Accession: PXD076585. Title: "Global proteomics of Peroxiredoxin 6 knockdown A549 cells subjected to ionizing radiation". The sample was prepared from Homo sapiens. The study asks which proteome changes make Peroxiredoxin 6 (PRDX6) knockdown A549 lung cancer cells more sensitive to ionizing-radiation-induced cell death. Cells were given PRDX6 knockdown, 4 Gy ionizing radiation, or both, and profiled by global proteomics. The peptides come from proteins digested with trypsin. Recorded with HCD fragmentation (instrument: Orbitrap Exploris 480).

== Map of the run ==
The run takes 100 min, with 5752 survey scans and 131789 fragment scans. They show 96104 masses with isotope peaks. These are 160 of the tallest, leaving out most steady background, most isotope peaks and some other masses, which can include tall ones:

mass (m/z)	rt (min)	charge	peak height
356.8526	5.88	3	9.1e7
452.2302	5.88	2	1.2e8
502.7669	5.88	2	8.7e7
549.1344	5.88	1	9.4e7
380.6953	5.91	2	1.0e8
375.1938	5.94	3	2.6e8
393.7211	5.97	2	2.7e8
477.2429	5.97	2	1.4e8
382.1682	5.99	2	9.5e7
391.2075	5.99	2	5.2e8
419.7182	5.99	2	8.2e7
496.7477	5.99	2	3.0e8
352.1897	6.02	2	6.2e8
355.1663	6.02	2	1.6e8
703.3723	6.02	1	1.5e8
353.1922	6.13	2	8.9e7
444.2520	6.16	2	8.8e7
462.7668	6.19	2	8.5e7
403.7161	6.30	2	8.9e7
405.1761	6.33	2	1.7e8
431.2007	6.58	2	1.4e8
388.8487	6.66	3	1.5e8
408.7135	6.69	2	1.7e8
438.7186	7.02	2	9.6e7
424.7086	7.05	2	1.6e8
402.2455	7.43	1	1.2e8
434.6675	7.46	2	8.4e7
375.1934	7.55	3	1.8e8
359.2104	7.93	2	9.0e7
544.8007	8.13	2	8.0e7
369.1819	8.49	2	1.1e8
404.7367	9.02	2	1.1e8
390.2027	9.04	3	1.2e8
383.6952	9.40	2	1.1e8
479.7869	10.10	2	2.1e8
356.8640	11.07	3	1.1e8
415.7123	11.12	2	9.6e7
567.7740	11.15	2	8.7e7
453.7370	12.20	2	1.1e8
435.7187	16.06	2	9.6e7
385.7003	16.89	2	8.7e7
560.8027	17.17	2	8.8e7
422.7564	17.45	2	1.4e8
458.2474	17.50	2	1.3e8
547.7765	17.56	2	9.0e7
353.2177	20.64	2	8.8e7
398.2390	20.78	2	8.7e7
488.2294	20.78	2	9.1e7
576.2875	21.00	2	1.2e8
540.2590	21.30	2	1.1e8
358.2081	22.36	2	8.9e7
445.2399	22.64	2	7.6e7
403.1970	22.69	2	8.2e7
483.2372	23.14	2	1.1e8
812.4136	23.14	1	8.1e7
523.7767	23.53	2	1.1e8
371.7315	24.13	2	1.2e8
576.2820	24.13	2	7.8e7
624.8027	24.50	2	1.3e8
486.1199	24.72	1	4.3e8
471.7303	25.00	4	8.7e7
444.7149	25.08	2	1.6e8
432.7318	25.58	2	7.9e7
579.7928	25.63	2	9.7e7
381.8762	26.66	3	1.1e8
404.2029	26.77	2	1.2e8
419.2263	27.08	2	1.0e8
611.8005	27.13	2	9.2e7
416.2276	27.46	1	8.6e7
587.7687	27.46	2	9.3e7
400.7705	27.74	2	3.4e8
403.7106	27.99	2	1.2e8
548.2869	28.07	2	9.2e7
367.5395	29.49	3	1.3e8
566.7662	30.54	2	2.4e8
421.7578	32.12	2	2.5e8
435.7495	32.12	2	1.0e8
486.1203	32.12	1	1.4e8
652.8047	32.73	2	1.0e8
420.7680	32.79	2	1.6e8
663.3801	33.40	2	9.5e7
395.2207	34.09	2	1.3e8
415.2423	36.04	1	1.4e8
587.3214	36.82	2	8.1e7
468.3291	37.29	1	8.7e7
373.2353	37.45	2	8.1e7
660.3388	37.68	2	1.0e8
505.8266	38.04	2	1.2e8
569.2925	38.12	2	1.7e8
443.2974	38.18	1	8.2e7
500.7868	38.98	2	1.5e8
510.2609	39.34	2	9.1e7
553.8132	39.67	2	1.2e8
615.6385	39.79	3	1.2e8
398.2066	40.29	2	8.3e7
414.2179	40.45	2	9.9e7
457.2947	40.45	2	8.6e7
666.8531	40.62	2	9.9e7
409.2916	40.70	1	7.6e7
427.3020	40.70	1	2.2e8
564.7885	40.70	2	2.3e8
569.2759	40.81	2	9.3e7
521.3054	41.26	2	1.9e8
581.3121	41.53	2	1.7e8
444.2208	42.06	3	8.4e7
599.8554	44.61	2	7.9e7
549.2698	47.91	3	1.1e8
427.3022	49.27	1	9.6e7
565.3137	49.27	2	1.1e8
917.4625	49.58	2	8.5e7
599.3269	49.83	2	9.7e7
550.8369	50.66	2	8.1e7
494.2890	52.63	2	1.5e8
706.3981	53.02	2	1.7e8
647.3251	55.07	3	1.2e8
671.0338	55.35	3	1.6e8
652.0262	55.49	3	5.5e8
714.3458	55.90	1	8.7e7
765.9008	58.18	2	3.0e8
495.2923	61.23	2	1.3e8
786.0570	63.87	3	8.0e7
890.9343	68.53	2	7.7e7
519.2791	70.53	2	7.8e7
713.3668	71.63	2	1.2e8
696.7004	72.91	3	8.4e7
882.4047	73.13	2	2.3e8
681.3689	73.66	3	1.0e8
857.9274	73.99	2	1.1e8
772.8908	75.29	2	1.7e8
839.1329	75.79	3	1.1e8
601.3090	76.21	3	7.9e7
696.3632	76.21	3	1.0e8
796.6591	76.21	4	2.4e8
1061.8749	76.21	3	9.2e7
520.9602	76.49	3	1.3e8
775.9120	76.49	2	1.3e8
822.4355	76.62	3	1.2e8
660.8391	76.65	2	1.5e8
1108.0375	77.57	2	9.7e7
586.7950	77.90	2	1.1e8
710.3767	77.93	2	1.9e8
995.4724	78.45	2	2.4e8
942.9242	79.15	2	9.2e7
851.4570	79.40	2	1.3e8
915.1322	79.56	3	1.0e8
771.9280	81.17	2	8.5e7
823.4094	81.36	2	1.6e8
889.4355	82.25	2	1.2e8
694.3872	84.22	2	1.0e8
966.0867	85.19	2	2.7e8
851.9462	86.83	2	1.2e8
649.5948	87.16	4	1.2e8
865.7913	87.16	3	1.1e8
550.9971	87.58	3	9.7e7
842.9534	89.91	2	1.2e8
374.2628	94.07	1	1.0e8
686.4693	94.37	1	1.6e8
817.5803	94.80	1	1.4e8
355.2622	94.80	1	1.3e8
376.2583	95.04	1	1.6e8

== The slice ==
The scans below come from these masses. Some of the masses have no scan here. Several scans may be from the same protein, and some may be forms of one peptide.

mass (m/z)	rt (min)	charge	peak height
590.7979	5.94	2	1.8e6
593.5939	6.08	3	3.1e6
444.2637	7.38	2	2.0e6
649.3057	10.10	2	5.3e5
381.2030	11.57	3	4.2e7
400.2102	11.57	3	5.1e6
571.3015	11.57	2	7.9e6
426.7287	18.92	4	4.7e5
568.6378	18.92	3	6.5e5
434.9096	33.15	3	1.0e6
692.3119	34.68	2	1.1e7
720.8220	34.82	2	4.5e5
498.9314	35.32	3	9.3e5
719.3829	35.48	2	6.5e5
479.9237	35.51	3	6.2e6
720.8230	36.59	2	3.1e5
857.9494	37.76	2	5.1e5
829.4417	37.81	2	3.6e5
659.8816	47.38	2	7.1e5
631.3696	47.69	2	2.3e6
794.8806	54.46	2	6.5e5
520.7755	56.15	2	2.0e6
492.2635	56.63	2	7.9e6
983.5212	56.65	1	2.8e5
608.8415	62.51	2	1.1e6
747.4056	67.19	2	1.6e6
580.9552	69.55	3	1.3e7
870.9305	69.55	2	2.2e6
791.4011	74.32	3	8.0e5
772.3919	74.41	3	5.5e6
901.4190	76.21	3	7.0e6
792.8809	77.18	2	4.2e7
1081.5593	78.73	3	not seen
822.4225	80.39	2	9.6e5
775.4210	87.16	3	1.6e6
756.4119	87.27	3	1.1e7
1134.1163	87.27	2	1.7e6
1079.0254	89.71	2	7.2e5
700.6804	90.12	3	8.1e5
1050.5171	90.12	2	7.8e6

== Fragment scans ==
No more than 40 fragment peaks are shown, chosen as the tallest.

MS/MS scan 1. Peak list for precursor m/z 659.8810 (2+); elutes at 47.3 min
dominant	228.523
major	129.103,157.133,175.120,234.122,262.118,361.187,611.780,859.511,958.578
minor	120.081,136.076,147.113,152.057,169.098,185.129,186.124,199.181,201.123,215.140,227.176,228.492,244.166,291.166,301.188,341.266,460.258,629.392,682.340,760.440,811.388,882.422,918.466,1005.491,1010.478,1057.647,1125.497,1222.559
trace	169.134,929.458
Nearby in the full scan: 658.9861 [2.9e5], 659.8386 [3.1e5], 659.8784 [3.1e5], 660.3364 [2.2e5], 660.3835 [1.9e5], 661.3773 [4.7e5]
Explained peaks: y1 +K at 147.113 | y2 +P at 244.166 | y6 at 760.440 | y7 +V at 859.511 | y8 +V at 958.578 | y9 +V at 1057.647 | b2 +NF at 262.118 | b3 +V at 361.187 | b4 +V at 460.258 | y1-H2O at 129.103 | a2 at 234.122 | F immonium at 120.081
Potential peptides:
  NFVVVMVTK[Carbamidomethyl]PK 65%
  NFVVVM[Carbamidomethyl]VTKPK 5%
The doubt is over which residue is modified.

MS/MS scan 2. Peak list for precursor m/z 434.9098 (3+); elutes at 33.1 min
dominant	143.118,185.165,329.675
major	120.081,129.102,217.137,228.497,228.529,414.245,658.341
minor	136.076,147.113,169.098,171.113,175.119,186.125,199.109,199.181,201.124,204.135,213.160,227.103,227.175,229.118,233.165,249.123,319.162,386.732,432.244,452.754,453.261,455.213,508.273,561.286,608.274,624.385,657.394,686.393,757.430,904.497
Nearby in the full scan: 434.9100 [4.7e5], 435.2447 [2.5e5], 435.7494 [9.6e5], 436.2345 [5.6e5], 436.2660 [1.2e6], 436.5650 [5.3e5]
Explained peaks: y1 +R at 175.119 | y4 +PAA at 414.245 | y6 +SK[Carbamidomethyl] at 686.393 | y7 +A at 757.430 | y8 +F at 904.497 | y8++ at 452.754 | b2 +GI at 171.113 | y9-H2O++ at 508.273 | a2 at 143.118 | F immonium at 120.081
Potential peptides:
  GIVEFASK[Carbamidomethyl]PAAR 75%

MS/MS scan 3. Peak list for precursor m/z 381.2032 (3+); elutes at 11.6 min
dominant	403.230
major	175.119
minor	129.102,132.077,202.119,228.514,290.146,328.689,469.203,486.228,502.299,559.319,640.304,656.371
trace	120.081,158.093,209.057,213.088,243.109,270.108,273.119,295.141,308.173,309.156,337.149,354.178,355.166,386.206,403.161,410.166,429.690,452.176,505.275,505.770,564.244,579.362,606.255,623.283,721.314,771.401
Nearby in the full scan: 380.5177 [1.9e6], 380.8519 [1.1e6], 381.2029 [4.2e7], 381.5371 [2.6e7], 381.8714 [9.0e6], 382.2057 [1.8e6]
Explained peaks: y1 +R at 175.119 | y2 +D at 290.146 | y3 +L at 403.230 | y3++ at 202.119 | y4 +V at 502.299 | y5 +G at 559.319 | y6 +P at 656.371 | y6++ at 328.689 | y7 +D at 771.401 | y7++ at 386.206 | b2 +NQ at 243.109 | b4 +KD at 486.228 | b6 +PG at 640.304 | y1-NH3 at 158.093 | y2-NH3 at 273.119 | y9-H2O++ at 505.275 | y9-NH3++ at 505.770 | b3-NH3 at 354.178 | b4-NH3 at 469.203 | b6-NH3 at 623.283 | int. DP at 213.088 | int. DPG at 270.108
Potential peptides:
  NQKDPGVLDR 99%

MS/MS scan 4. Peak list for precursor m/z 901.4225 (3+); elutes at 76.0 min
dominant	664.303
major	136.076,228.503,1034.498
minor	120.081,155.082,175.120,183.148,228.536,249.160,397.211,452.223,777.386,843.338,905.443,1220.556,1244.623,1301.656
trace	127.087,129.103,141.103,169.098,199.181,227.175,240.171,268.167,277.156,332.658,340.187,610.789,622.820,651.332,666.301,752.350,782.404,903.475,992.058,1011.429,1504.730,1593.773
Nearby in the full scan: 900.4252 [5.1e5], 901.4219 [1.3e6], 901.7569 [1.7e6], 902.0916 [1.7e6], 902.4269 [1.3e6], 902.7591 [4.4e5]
Explained peaks: y1 +R at 175.120 | y3 +YN at 452.223 | y5 +PD at 664.303 | y5++ at 332.658 | y6 +L at 777.386 | y7 +Q at 905.443 | y8 +E at 1034.498 | y10 +PI at 1244.623 | y10++ at 622.820 | y11 +G at 1301.656 | y11++ at 651.332 | b2 +YI at 277.156 | b6 at 843.338 | b8 +PA at 1011.429 | b11-H2O at 1220.556 | a2 at 249.160 | int. GP-CO at 127.087 | int. PA-CO at 141.103 | int. GP at 155.082 | int. PA at 169.098 | int. PAV at 268.167 | int. PIE at 340.187 | int. GPIE at 397.211 | Y immonium at 136.076
Potential peptides:
  YIYDQC[Carbamidomethyl]PAVAGYGPIEQLPDYNR 99%

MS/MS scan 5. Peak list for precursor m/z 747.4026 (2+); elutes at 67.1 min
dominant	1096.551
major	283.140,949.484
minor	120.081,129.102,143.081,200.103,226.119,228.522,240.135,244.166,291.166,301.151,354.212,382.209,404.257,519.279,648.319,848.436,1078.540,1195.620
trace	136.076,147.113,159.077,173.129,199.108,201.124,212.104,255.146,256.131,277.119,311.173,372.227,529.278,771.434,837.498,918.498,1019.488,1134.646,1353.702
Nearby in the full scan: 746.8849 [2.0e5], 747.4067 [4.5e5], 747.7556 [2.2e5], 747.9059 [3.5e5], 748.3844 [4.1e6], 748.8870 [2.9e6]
Explained peaks: y8 at 918.498 | b3 +DKG at 301.151 | b2-H2O at 226.119 | b3-H2O at 283.140 | F immonium at 120.081
Potential peptides:
  DKGKFGFLLPESR 60%
  KSRTTEMALESLK 10%
Different peptides fit this precursor.

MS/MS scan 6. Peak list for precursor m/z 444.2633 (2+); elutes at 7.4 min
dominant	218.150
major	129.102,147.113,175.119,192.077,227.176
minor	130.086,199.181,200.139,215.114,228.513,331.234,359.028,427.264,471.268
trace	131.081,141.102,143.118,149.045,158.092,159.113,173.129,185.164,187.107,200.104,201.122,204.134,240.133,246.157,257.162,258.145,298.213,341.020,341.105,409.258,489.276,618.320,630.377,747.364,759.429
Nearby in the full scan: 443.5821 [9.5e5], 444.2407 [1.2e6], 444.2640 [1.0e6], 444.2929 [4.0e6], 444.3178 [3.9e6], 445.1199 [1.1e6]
Explained peaks: y1 +K at 147.113 | y6 at 630.377 | y7 +E at 759.429 | b2 +KE at 258.145 | y1-H2O at 129.102 | y1-NH3 at 130.086 | b2-H2O at 240.133
Potential peptides:
  KEAVLAEK 65%
  KAVIEAEK 25%
Different peptides fit this precursor.

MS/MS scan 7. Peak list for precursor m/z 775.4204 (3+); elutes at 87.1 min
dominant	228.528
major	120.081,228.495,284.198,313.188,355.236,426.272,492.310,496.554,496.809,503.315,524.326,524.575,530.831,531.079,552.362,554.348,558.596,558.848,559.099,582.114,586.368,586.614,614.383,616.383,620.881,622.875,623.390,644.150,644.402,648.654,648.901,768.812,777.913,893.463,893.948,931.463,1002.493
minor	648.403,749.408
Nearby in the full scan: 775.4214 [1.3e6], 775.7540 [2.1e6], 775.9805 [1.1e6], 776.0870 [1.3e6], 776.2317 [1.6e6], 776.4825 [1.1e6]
Explained peaks: y8 at 931.463 | y9 +A at 1002.493 | y14++ at 749.408 | y15++ +G at 777.913 | y17++ +C[Carbamidomethyl]A at 893.463 | b3 +GLI at 284.198 | b4 +A at 355.236 | b5 +A at 426.272 | F immonium at 120.081
Potential peptides:
  GLIAAIC[Carbamidomethyl]AGPTALLAH[Carbamidomethyl]EIGFGSK 20%
  GLIAAIC[Carbamidomethyl]AGPTALLAHE[Carbamidomethyl]IGFGSK 10%
The doubt is over which residue is modified.

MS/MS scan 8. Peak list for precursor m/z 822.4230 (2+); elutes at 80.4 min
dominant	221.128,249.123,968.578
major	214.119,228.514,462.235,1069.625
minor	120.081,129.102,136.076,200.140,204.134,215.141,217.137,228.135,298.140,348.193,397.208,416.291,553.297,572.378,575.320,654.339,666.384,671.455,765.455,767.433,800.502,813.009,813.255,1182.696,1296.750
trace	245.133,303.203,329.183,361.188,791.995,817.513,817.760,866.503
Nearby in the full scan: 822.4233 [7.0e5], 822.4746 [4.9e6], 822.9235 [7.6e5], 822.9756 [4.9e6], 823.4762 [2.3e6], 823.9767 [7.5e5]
Explained peaks: b2 +ML at 245.133 | a2 at 217.137 | Y immonium at 136.076
Potential peptides:
  MLAAYLYEVSQLKD 50%
  KEVAFFNNFLTDAK 15%
Different peptides fit this precursor.

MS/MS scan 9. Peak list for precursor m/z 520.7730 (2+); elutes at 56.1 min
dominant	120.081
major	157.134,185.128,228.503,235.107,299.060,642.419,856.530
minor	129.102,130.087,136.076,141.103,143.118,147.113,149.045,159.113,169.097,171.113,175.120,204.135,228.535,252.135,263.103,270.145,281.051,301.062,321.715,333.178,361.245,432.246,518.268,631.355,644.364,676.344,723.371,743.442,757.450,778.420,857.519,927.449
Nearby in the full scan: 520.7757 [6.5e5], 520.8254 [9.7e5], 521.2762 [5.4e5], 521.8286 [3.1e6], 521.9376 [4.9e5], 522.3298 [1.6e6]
Explained peaks: y1 +K at 147.113 | y2 +E[Carbamidomethyl] at 333.178 | y3 +V at 432.246 | y6 +GSF at 723.371 | b2 +IG at 171.113 | y1-H2O at 129.102 | y1-NH3 at 130.087 | a2 at 143.118 | F immonium at 120.081
Potential peptides:
  IGFGSFVE[Carbamidomethyl]K 75%

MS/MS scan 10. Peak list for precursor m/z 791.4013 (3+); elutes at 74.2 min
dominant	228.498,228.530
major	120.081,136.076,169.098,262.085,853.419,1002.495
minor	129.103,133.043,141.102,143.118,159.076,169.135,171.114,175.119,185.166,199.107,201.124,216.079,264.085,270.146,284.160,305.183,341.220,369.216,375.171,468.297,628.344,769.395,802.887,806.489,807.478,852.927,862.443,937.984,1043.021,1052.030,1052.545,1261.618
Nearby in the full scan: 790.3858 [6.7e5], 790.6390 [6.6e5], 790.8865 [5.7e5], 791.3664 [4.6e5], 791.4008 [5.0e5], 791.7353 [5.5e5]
Explained peaks: no assignments
Potential peptides: not identified

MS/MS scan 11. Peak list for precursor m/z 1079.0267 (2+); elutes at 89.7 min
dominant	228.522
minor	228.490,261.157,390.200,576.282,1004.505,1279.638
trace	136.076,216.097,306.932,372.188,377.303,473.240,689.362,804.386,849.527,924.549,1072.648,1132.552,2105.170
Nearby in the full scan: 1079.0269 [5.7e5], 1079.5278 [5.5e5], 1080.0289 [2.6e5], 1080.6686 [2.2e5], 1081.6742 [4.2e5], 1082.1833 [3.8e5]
Explained peaks: y2 +GK[Carbamidomethyl] at 261.157 | y3 +E at 390.200 | y4 +W at 576.282 | y5 +L at 689.362 | y6 +D at 804.386 | y8 +TV at 1004.505 | y9 +Q at 1132.552 | y10 +F at 1279.638 | y3-H2O at 372.188 | Y immonium at 136.076
Potential peptides:
  YGINTTDIFQTVDLWEGK[Carbamidomethyl] 35%

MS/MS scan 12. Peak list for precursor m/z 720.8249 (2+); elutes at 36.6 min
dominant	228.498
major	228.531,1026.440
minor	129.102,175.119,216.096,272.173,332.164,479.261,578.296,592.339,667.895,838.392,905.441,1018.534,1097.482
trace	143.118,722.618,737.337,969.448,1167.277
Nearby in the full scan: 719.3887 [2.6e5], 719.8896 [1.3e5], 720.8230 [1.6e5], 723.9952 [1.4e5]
Explained peaks: y1 +R at 175.119 | y2 +P at 272.173 | y6 at 737.337 | y7 +T at 838.392 | y9 +GM at 1026.440 | y10 +A at 1097.482 | b3 +GAS at 216.096
Potential peptides:
  GASQAGMTGYGM[Carbamidomethyl]PR 65%

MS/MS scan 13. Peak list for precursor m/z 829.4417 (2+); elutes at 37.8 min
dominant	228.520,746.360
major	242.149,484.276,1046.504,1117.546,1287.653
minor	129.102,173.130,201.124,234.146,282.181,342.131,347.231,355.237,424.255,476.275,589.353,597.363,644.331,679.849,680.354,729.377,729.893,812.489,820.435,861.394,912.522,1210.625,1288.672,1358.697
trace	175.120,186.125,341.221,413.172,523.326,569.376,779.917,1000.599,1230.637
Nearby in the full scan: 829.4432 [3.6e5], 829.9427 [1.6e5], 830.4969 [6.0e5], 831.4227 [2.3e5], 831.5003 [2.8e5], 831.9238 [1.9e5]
Explained peaks: y1 +R at 175.120 | y6 at 746.360 | y7 +D at 861.394 | y9 +GK at 1046.504 | y10 +A at 1117.546 | y11 +L at 1230.637 | y12 +G at 1287.653 | y12++ at 644.331 | y13 +A at 1358.697 | y13++ at 679.849 | y14++ +V at 729.377 | y15++ +T at 779.917 | b2 +VT at 201.124 | b10 at 912.522 | b3-H2O at 282.181 | b6-H2O at 523.326 | a2 at 173.130 | precursor-H2O++ at 820.435 | int. GK at 186.125 | int. AGL at 242.149 | int. VAGL at 341.221 | y13++ isotope at 680.354
Potential peptides:
  VTVAGLAGKDPVQC[Carbamidomethyl]SR 99%

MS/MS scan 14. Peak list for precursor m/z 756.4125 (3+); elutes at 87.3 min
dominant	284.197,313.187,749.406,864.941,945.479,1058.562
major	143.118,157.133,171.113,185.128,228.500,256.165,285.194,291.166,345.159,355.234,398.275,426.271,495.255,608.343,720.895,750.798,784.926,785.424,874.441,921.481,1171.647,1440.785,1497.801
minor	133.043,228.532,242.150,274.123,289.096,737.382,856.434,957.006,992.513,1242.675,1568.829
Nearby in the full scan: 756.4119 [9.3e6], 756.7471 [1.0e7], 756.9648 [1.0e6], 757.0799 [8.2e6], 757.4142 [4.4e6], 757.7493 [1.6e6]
Explained peaks: y3 +GSK at 291.166 | y5 +GF at 495.255 | y6 +I at 608.343 | y7 +E at 737.382 | y8 +H at 874.441 | y9 +A at 945.479 | y10 +L at 1058.562 | y11 +L at 1171.647 | y12 +A at 1242.675 | y14 +PT at 1440.785 | y14++ at 720.895 | y15 +G at 1497.801 | y15++ at 749.406 | y16 +A at 1568.829 | y16++ at 784.926 | y17++ +C[Carbamidomethyl] at 864.941 | y18++ +I at 921.481 | y19++ +A at 957.006 | y20++ +A at 992.513 | b2 +GL at 171.113 | b3 +I at 284.197 | b4 +A at 355.234 | b5 +A at 426.271 | y8-H2O at 856.434 | a2 at 143.118 | a5 at 398.275 | int. IA-CO at 157.133 | int. IA at 185.128 | int. IAA at 256.165 | int. IC[Carbamidomethyl] at 274.123 | int. C[Carbamidomethyl]AG at 289.096 | int. AIC[Carbamidomethyl] at 345.159 | C(cam) immonium at 133.043 | y16++ isotope at 785.424
Potential peptides:
  GLIAAIC[Carbamidomethyl]AGPTALLAHEIGFGSK 99%

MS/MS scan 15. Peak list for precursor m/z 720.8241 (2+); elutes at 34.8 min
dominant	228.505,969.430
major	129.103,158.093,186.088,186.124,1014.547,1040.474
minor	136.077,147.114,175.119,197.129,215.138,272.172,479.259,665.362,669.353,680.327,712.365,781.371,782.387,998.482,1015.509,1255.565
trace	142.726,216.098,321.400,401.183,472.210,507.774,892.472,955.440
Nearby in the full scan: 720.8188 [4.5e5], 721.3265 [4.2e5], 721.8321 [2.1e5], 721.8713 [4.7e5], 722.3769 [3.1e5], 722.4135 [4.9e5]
Explained peaks: y1 +R at 175.119 | y2 +P at 272.172 | y6 at 680.327 | y7 +T at 781.371 | y9 +GM at 969.430 | y10 +A at 1040.474 | y12 +SQ at 1255.565 | b2 +[Carbamidomethyl]-GA at 186.088 | b4 +SQ at 401.183 | b5 +A at 472.210 | a2 at 158.093 | int. SQ at 216.098 | Y immonium at 136.077
Potential peptides:
  [Carbamidomethyl]-GASQAGMTGYGMPR 60%

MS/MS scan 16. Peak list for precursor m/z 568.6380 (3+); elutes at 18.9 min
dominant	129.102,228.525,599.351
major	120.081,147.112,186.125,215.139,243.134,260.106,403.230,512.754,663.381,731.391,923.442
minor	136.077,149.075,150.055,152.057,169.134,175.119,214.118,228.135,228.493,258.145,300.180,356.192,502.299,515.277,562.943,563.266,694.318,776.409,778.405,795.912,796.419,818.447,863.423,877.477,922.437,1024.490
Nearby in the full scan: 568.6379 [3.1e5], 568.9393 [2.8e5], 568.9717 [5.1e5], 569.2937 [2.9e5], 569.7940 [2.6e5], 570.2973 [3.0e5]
Explained peaks: y1 +K at 147.112 | y4 +AGQ at 403.230 | y5 +V at 502.299 | y6 +P at 599.351 | y6++ at 300.180 | y14++ at 731.391 | y15++ +E at 795.912 | b2 +IE at 243.134 | y1-H2O at 129.102 | y2-NH3 at 258.145 | a2 at 215.139 | int. VAG at 228.135 | int. VAGQ at 356.192 | F immonium at 120.081 | y15++ isotope at 796.419
Potential peptides:
  IESEKGKDAFPVAGQK 90%

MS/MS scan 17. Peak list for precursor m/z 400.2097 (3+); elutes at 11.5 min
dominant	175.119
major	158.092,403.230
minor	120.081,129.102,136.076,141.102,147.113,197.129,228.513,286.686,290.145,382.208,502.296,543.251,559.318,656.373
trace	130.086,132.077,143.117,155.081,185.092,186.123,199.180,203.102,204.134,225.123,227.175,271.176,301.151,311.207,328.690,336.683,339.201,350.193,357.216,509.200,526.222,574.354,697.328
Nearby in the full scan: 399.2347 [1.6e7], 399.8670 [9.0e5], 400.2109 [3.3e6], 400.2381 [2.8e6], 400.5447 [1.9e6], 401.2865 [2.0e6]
Explained peaks: y1 +R at 175.119 | y2 +D at 290.145 | y3 +L at 403.230 | y4 +V at 502.296 | y5 +G at 559.318 | y6 +P at 656.373 | y6++ at 328.690 | b4 at 543.251 | b6 +PG at 697.328 | y1-NH3 at 158.092 | b4-NH3 at 526.222 | int. PG at 155.081
Potential peptides:
  [Carbamidomethyl]-NQKDPGVLDR 50%
  NQK[Carbamidomethyl]DPGVLDR 15%
  NQKD[Carbamidomethyl]PGVLDR 5%
The doubt is over which residue is modified.

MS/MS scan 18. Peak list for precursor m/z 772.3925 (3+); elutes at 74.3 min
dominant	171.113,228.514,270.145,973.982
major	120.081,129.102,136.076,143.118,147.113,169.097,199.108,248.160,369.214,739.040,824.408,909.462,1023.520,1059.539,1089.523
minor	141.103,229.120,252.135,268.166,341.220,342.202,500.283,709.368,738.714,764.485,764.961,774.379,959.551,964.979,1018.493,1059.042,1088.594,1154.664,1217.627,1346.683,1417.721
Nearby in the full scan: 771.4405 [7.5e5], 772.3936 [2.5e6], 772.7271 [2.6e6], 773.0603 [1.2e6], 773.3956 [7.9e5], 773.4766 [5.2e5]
Explained peaks: y1 +K at 147.113 | y2 +T at 248.160 | y8 at 959.551 | y9 +E at 1088.594 | y10 +E at 1217.627 | y11 +E at 1346.683 | y12 +A at 1417.721 | y12++ at 709.368 | y14++ +TE at 824.408 | y16++ +GL at 909.462 | y17++ +E at 973.982 | y18++ +V at 1023.520 | y19++ +A at 1059.042 | y20+++ +P at 738.714 | b2 +TP at 199.108 | b3 +A at 270.145 | b4 +V at 369.214 | y1-H2O at 129.102 | y17-H2O++ at 964.979 | b3-H2O at 252.135 | a2 at 171.113 | a4 at 341.220 | int. PA-CO at 141.103 | int. PA at 169.097 | int. VE at 229.120 | int. PAV at 268.166 | y19++ isotope at 1059.539
Potential peptides:
  TPAVEGLTEAEEEELRAELTK 99%

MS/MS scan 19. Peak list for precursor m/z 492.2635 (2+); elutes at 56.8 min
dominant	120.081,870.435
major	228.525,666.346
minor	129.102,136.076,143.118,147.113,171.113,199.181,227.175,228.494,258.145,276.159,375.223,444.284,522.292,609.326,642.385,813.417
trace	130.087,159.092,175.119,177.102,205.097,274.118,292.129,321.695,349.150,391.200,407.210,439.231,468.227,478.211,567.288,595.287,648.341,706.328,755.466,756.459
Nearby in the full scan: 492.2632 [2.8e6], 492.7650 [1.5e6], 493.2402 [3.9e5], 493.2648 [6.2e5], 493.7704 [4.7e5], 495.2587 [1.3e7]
Explained peaks: y1 +K at 147.113 | y2 +E at 276.159 | y3 +V at 375.223 | y4 +F at 522.292 | y5 +S at 609.326 | y6 +G at 666.346 | y7 +F at 813.417 | y7++ at 407.210 | y8 +G at 870.435 | b2 +IG at 171.113 | y1-H2O at 129.102 | y1-NH3 at 130.087 | y2-H2O at 258.145 | y6-H2O at 648.341 | a2 at 143.118 | int. GF-CO at 177.102 | int. GF at 205.097 | int. FGS-H2O at 274.118 | int. FGS at 292.129 | int. GFGS at 349.150 | int. GSFV at 391.200 | F immonium at 120.081
Potential peptides:
  IGFGSFVEK 99%

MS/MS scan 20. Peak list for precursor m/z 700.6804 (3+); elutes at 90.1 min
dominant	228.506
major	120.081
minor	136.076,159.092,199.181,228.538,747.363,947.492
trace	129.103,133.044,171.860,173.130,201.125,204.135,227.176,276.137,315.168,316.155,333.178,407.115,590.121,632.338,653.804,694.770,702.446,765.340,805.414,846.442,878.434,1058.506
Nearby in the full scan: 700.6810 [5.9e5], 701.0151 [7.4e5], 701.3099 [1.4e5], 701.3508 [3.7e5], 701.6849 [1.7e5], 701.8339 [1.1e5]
Explained peaks: y2 +GK at 204.135 | y3 +E at 333.178 | y5 +LW at 632.338 | y6 +D at 747.363 | y7 +V at 846.442 | y8 +T at 947.492 | b7 at 765.340 | b8 +I at 878.434 | y1-H2O at 129.103 | y3-H2O at 315.168 | y3-NH3 at 316.155 | y9-NH3 at 1058.506 | int. TV-CO at 173.130 | int. TV at 201.125 | int. FQ at 276.137 | F immonium at 120.081 | Y immonium at 136.076 | W immonium at 159.092
Potential peptides:
  YGINTTDIFQTVDLWEGK 90%

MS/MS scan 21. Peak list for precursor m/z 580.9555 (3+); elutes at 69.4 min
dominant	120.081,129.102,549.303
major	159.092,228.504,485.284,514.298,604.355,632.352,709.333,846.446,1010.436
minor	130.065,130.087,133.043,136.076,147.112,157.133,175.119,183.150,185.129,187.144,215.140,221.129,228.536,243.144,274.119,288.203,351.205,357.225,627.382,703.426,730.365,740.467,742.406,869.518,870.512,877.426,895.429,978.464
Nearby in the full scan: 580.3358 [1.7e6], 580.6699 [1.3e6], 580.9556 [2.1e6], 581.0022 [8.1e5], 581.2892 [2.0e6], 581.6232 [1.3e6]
Explained peaks: y1 +K at 147.112 | y3 +GF at 351.205 | y5 +PT at 549.303 | y6 +C[Carbamidomethyl] at 709.333 | y8 +DW at 1010.436 | b3 +RSI at 357.225 | b4 +Q at 485.284 | b4++ at 243.144 | b5 +F at 632.352 | b7 +VD at 846.446 | y1-H2O at 129.102 | y1-NH3 at 130.087 | a5 at 604.355 | F immonium at 120.081 | C(cam) immonium at 133.043 | W immonium at 159.092
Potential peptides:
  RSIQFVDWC[Carbamidomethyl]PTGFK 99%

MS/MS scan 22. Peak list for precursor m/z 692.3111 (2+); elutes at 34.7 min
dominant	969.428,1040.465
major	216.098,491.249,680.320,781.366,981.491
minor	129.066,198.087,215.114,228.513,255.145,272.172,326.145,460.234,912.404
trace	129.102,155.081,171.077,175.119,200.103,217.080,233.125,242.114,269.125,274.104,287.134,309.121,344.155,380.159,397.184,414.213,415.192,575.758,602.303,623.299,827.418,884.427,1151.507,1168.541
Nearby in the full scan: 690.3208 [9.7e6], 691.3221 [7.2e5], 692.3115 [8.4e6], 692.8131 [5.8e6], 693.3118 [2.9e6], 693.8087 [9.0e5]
Explained peaks: y1 +R at 175.119 | y2 +P at 272.172 | y4 +GM at 460.234 | y5 +Y at 623.299 | y6 +G at 680.320 | y7 +T at 781.366 | y8 +M at 912.404 | y9 +G at 969.428 | y10 +A at 1040.465 | b2 +GA at 129.066 | b3 +S at 216.098 | b4 +Q at 344.155 | b5 +A at 415.192 | y2-NH3 at 255.145 | y11-NH3 at 1151.507 | y11-H2O++ at 575.758 | b3-H2O at 198.087 | b4-H2O at 326.145 | b5-H2O at 397.184 | int. QA at 200.103 | int. ASQ-H2O at 269.125 | int. ASQ at 287.134
Potential peptides:
  GASQAGMTGYGMPR 99%

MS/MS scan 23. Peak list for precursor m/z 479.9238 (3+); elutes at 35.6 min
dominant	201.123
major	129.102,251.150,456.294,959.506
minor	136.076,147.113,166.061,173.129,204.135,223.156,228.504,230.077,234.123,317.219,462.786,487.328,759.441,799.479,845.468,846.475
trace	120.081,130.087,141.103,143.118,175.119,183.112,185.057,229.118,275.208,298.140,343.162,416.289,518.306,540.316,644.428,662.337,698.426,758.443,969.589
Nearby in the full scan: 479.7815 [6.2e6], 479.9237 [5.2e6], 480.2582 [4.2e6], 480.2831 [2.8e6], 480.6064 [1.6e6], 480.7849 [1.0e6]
Explained peaks: y1 +K at 147.113 | y2 +K at 275.208 | y5 +EEE at 662.337 | y8 +PSL at 959.506 | b2 +DL at 229.118 | y1-H2O at 129.102 | y1-NH3 at 130.087 | a2 at 201.123
Potential peptides:
  DLLHPSLEEEKK 90%

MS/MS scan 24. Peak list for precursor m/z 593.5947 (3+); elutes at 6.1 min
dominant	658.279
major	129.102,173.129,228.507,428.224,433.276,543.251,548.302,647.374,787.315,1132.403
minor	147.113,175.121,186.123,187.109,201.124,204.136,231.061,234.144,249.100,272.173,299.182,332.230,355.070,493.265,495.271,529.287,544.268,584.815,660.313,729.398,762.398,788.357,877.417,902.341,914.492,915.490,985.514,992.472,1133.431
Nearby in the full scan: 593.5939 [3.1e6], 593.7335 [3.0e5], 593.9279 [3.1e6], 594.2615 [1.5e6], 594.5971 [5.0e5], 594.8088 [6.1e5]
Explained peaks: y1 +K at 147.113 | y2 +K[Carbamidomethyl] at 332.230 | y3 +T at 433.276 | y4 +D at 548.302 | y5 +V at 647.374 | y6 +D at 762.398 | y7 +D at 877.417 | b3 +RAA at 299.182 | b4 +E at 428.224 | b5 +D at 543.251 | b6 +D at 658.279 | b7 +E at 787.315 | b8 +D at 902.341 | b10 +DD at 1132.403 | y1-H2O at 129.102 | int. DD at 231.061
Potential peptides:
  RAAEDDEDDDVDTK[Carbamidomethyl]K 65%
  RAAEDDEDDDVDTKK[Carbamidomethyl] 10%
The doubt is over which residue is modified.

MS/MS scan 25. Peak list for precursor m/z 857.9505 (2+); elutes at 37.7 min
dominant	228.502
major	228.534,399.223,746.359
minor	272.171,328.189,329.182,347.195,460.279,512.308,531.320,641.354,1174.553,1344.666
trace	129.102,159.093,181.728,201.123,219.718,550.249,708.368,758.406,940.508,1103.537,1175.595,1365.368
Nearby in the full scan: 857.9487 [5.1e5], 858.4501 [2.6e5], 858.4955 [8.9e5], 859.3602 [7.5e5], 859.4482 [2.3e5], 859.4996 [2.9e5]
Explained peaks: y4 at 550.249 | y6 +PV at 746.359 | y9 +GK[Carbamidomethyl]D at 1103.537 | y10 +A at 1174.553 | y12 +GL at 1344.666 | y13++ +A at 708.368 | b2 +VT at 201.123 | int. TVAG at 329.182
Potential peptides:
  VTVAGLAGK[Carbamidomethyl]DPVQC[Carbamidomethyl]SR 25%
  VTVAGLAGKD[Carbamidomethyl]PVQC[Carbamidomethyl]SR 10%
The doubt is over which residue is modified.

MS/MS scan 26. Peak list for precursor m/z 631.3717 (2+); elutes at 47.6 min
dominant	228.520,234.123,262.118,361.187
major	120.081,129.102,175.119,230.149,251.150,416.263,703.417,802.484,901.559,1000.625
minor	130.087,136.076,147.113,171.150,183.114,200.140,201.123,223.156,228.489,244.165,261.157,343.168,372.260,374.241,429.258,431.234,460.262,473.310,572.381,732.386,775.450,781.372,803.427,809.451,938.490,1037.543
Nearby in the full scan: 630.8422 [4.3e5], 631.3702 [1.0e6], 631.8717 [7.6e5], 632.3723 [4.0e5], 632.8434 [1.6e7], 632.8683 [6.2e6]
Explained peaks: y1 +K at 147.113 | y2 +P at 244.165 | y3 +K at 372.260 | y4 +T at 473.310 | y5 +V at 572.381 | y6 +M at 703.417 | y7 +V at 802.484 | y8 +V at 901.559 | y9 +V at 1000.625 | b2 +NF at 262.118 | b3 +V at 361.187 | y1-H2O at 129.102 | y1-NH3 at 130.087 | a2 at 234.123 | int. VT-H2O at 183.114 | int. VT at 201.123 | int. TK at 230.149 | int. VMVT at 431.234 | int. MVTK at 460.262 | F immonium at 120.081
Potential peptides:
  NFVVVMVTKPK 99%

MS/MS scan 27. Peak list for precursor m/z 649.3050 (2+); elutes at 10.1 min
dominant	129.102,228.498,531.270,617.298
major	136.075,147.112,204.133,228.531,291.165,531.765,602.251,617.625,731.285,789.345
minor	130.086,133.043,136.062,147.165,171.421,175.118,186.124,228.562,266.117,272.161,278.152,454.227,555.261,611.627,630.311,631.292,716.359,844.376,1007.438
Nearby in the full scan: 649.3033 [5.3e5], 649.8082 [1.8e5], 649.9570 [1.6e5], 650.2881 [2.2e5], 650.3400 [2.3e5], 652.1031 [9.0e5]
Explained peaks: y1 +K at 147.112 | y2 +G at 204.133 | y3 +S at 291.165 | y4 +Y at 454.227 | b5 at 602.251 | b6 +E at 731.285 | b7 +I at 844.376 | b8 +Y at 1007.438 | y1-H2O at 129.102 | y1-NH3 at 130.086 | y2-H2O at 186.124 | Y immonium at 136.075
Potential peptides:
  RDNTN[Deamidated]EIYSGK 65%
  RDN[Deamidated]TNEIYSGK 30%
The doubt is over which residue is modified.

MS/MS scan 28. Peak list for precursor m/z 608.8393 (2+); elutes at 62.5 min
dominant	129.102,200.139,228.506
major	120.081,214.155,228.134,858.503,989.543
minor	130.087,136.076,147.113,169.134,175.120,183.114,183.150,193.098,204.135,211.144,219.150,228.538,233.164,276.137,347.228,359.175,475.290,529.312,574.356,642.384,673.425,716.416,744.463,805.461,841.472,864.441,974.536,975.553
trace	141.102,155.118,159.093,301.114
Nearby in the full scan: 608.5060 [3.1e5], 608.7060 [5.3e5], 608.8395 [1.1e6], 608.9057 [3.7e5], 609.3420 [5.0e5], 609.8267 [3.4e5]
Explained peaks: y1 +K at 147.113 | y3 +TV at 347.228 | y4 +Q at 475.290 | y5 +V at 574.356 | y6 +V at 673.425 | y7 +A at 744.463 | y8 +N at 858.503 | y9 +M at 989.543 | b2 +NL at 228.134 | b3 +M at 359.175 | y1-H2O at 129.102 | y1-NH3 at 130.087 | y8-NH3 at 841.472 | a2 at 200.139
Potential peptides:
  NLMNAVVQTVK 99%

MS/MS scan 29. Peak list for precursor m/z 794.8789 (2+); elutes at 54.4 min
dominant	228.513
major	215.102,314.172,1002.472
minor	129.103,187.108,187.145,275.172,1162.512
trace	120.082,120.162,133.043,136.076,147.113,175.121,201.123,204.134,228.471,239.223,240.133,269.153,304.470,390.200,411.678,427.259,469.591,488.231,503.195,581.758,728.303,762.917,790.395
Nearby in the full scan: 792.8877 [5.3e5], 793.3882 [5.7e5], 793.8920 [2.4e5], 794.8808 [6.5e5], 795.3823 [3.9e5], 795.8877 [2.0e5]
Explained peaks: y1 +K[Carbamidomethyl] at 204.134 | y2 +A at 275.172 | y3 +D at 390.200 | y7 at 790.395 | y9 +PD at 1002.472 | y10 +C[Carbamidomethyl] at 1162.512 | y10++ at 581.758 | b2 +DV at 215.102 | b3 +V at 314.172 | b4 +I at 427.259 | a2 at 187.108 | int. SL at 201.123 | C(cam) immonium at 133.043
Potential peptides:
  DVVIC[Carbamidomethyl]PDASLEDAK[Carbamidomethyl] 50%
  DVVIC[Carbamidomethyl]PDASLED[Carbamidomethyl]AK 15%
The doubt is over which residue is modified.

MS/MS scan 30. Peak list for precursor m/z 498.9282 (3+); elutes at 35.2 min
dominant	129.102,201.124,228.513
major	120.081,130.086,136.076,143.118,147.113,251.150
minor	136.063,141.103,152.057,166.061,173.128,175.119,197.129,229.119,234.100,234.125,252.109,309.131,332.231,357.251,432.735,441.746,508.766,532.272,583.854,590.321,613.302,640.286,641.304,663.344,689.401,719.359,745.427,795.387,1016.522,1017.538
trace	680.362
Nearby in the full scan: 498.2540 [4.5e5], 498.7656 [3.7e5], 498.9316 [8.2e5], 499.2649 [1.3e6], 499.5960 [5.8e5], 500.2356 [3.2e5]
Relative to scan 23, this peptide measures about 57.01 Da heavier. The peaks in common include that scan's b2 and y1. Moved by the same mass: scan 23's y5 to 719.359, y8 to 1016.522.
Explained peaks: y1 +K at 147.113 | y2 +K[Carbamidomethyl] at 332.231 | y4 +EE at 590.321 | y5 +E at 719.359 | y8 +PSL at 1016.522 | y8++ at 508.766 | b2 +DL at 229.119 | b6 at 663.344 | y1-H2O at 129.102 | y1-NH3 at 130.086 | a2 at 201.124
Potential peptides:
  DLLHPSLEEEK[Carbamidomethyl]K 70%

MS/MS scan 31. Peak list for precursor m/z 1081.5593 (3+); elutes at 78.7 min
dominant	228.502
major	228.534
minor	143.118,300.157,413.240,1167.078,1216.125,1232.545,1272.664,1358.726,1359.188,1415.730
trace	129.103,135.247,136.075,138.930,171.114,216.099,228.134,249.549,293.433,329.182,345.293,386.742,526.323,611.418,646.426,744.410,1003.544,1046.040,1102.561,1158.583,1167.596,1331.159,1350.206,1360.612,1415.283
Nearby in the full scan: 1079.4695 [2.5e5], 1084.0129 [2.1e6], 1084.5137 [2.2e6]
Explained peaks: y18++ at 1102.561 | y19++ +Q[Deamidated] at 1167.078 | y23++ at 1359.188 | y24++ +L at 1415.730 | b2 +AV at 171.114 | b3 +E at 300.157 | b4 +L at 413.240 | b5 +L at 526.323 | y19-NH3++ at 1158.583 | a2 at 143.118 | int. SQI at 329.182
Potential peptides:
  AVELLGDIVQ[Deamidated]NC[Carbamidomethyl]SLEDSQIEKERDVILR 20%
  AVELLGDIVQNC[Carbamidomethyl]SLEDSQ[Deamidated]IEKERDVILR 5%
The doubt is over which residue is modified.

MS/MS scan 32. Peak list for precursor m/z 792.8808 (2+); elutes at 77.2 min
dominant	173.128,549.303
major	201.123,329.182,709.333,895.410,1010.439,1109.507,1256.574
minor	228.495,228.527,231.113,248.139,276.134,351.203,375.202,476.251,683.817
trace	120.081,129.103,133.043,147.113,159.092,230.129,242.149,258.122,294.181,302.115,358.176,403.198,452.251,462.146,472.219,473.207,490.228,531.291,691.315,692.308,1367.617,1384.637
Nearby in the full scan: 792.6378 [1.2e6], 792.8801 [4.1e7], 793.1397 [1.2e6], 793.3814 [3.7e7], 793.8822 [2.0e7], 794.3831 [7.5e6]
Compared with scan 21, this peptide measures about 156.10 Da lighter. The peaks in common include that scan's y1, y3, y5, y6 and y8. Moved by the same mass: scan 21's b3 to 201.123 (b2 here), b4 to 329.182 (b3 here), b5 to 476.251 (b4 here).
Explained peaks: y1 +K at 147.113 | y2 +F at 294.181 | y3 +G at 351.203 | y4 +T at 452.251 | y5 +P at 549.303 | y6 +C[Carbamidomethyl] at 709.333 | y7 +W at 895.410 | y8 +D at 1010.439 | y9 +V at 1109.507 | y10 +F at 1256.574 | y11 +Q at 1384.637 | b2 +SI at 201.123 | b3 +Q at 329.182 | b4 +F at 476.251 | y1-H2O at 129.103 | y5-H2O at 531.291 | y6-NH3 at 692.308 | y11-NH3 at 1367.617 | y11-H2O++ at 683.817 | a2 at 173.128 | int. IQ at 242.149 | int. QF-CO at 248.139 | int. QF at 276.134 | int. DW at 302.115 | int. QFV at 375.202 | int. PTGF at 403.198 | int. DWC[Carbamidomethyl] at 462.146 | int. QFVD at 490.228 | F immonium at 120.081 | C(cam) immonium at 133.043 | W immonium at 159.092
Potential peptides:
  SIQFVDWC[Carbamidomethyl]PTGFK 99%

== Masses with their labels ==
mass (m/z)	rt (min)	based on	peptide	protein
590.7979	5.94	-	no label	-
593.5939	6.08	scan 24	RAAEDDEDDDVDTK[Carbamidomethyl]K (uncertain)	PTMA, if the peptide is right
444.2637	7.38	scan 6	KEAVLAEK (uncertain)	TSR1, if the peptide is right
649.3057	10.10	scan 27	RDNTN[Deamidated]EIYSGK (site uncertain)	ITGB1
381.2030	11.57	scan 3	NQKDPGVLDR	S100A11
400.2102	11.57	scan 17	[Carbamidomethyl]-NQKDPGVLDR (only a guess)	S100A11, if the peptide is right
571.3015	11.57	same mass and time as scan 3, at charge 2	NQKDPGVLDR	S100A11
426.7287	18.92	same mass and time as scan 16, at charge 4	IESEKGKDAFPVAGQK	RAD23B
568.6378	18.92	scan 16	IESEKGKDAFPVAGQK	RAD23B
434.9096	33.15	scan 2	GIVEFASK[Carbamidomethyl]PAAR (uncertain)	SFPQ, if the peptide is right
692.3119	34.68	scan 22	GASQAGMTGYGMPR	TAGLN2 (or a close relative)
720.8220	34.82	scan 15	[Carbamidomethyl]-GASQAGMTGYGMPR (uncertain)	TAGLN2 (or a close relative), if the peptide is right
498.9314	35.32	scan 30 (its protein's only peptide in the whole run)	DLLHPSLEEEK[Carbamidomethyl]K (uncertain)	RPS27L, if the peptide is right (rests on one peptide)
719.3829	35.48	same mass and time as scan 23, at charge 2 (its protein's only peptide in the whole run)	DLLHPSLEEEKK	RPS27L (rests on one peptide)
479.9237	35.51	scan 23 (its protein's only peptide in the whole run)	DLLHPSLEEEKK	RPS27L (rests on one peptide)
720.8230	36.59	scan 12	GASQAGMTGYGM[Carbamidomethyl]PR (uncertain)	TAGLN2 (or a close relative), if the peptide is right
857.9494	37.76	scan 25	VTVAGLAGK[Carbamidomethyl]DPVQC[Carbamidomethyl]SR (only a guess)	PARK7, if the peptide is right
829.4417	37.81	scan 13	VTVAGLAGKDPVQC[Carbamidomethyl]SR	PARK7
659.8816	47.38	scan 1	NFVVVMVTK[Carbamidomethyl]PK (uncertain)	RAD23B, if the peptide is right
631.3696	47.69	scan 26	NFVVVMVTKPK	RAD23B
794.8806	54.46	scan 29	DVVIC[Carbamidomethyl]PDASLEDAK[Carbamidomethyl] (uncertain)	PARK7, if the peptide is right
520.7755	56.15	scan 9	IGFGSFVE[Carbamidomethyl]K (uncertain)	ITGB1 (or a close relative), if the peptide is right
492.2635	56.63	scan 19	IGFGSFVEK	ITGB1 (or a close relative)
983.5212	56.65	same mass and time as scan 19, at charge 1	IGFGSFVEK	ITGB1 (or a close relative)
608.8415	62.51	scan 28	NLMNAVVQTVK	CTNNA1 (or a close relative)
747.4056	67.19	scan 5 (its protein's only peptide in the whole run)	DKGKFGFLLPESR (uncertain)	CPA3, if the peptide is right (rests on one peptide)
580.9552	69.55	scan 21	RSIQFVDWC[Carbamidomethyl]PTGFK	TUBA1B (or a close relative)
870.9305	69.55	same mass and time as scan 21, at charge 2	RSIQFVDWC[Carbamidomethyl]PTGFK	TUBA1B (or a close relative)
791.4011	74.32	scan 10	no label	-
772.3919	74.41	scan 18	TPAVEGLTEAEEEELRAELTK	TPD52L2
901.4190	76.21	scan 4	YIYDQC[Carbamidomethyl]PAVAGYGPIEQLPDYNR	UQCRC1
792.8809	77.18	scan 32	SIQFVDWC[Carbamidomethyl]PTGFK	TUBA1B (or a close relative)
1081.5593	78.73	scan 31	AVELLGDIVQ[Deamidated]NC[Carbamidomethyl]SLEDSQIEKERDVILR (only a guess)	UQCRC1, if the peptide is right
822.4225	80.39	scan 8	MLAAYLYEVSQLKD (uncertain)	CNDP2, if the peptide is right
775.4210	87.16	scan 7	GLIAAIC[Carbamidomethyl]AGPTALLAH[Carbamidomethyl]EIGFGSK (only a guess)	PARK7, if the peptide is right
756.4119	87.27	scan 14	GLIAAIC[Carbamidomethyl]AGPTALLAHEIGFGSK	PARK7
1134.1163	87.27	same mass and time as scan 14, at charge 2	GLIAAIC[Carbamidomethyl]AGPTALLAHEIGFGSK	PARK7
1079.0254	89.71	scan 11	YGINTTDIFQTVDLWEGK[Carbamidomethyl] (only a guess)	TAGLN2, if the peptide is right
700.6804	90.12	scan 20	YGINTTDIFQTVDLWEGK	TAGLN2
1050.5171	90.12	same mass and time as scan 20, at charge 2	YGINTTDIFQTVDLWEGK	TAGLN2

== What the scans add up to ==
- Scans 13 and 14: 2 peptides of Parkinson disease protein 7 (PARK7, Q99497). These scans cover residues 33-48 and 100-122 of its 189 residues. Scans 7, 25 and 29 may belong here too.
- Scans 16 and 26: 2 peptides of UV excision repair protein RAD23 homolog B (RAD23B, P54727). These scans cover residues 30-45 and 68-78 of its 409 residues. Scan 1 may belong here too.
- Scans 19 and 27: 2 peptides of Integrin beta-1 (ITGB1, P05556). These scans cover residues 182-190 and 541-551 of its 798 residues. 1 of the peptides could also come from a close relative. Scan 9 may belong here too.
- Scans 20 and 22: 2 peptides of Transgelin-2 (TAGLN2, P37802). These scans cover residues 103-120 and 183-196 of its 199 residues. 1 of the peptides could also come from a close relative. Scans 11, 12 and 15 may belong here too.
- Scans 21 and 32: 2 peptides of Tubulin alpha-1B chain (TUBA1B, P68363). These scans cover residues 339-352 of its 451 residues. Each could also come from a close relative.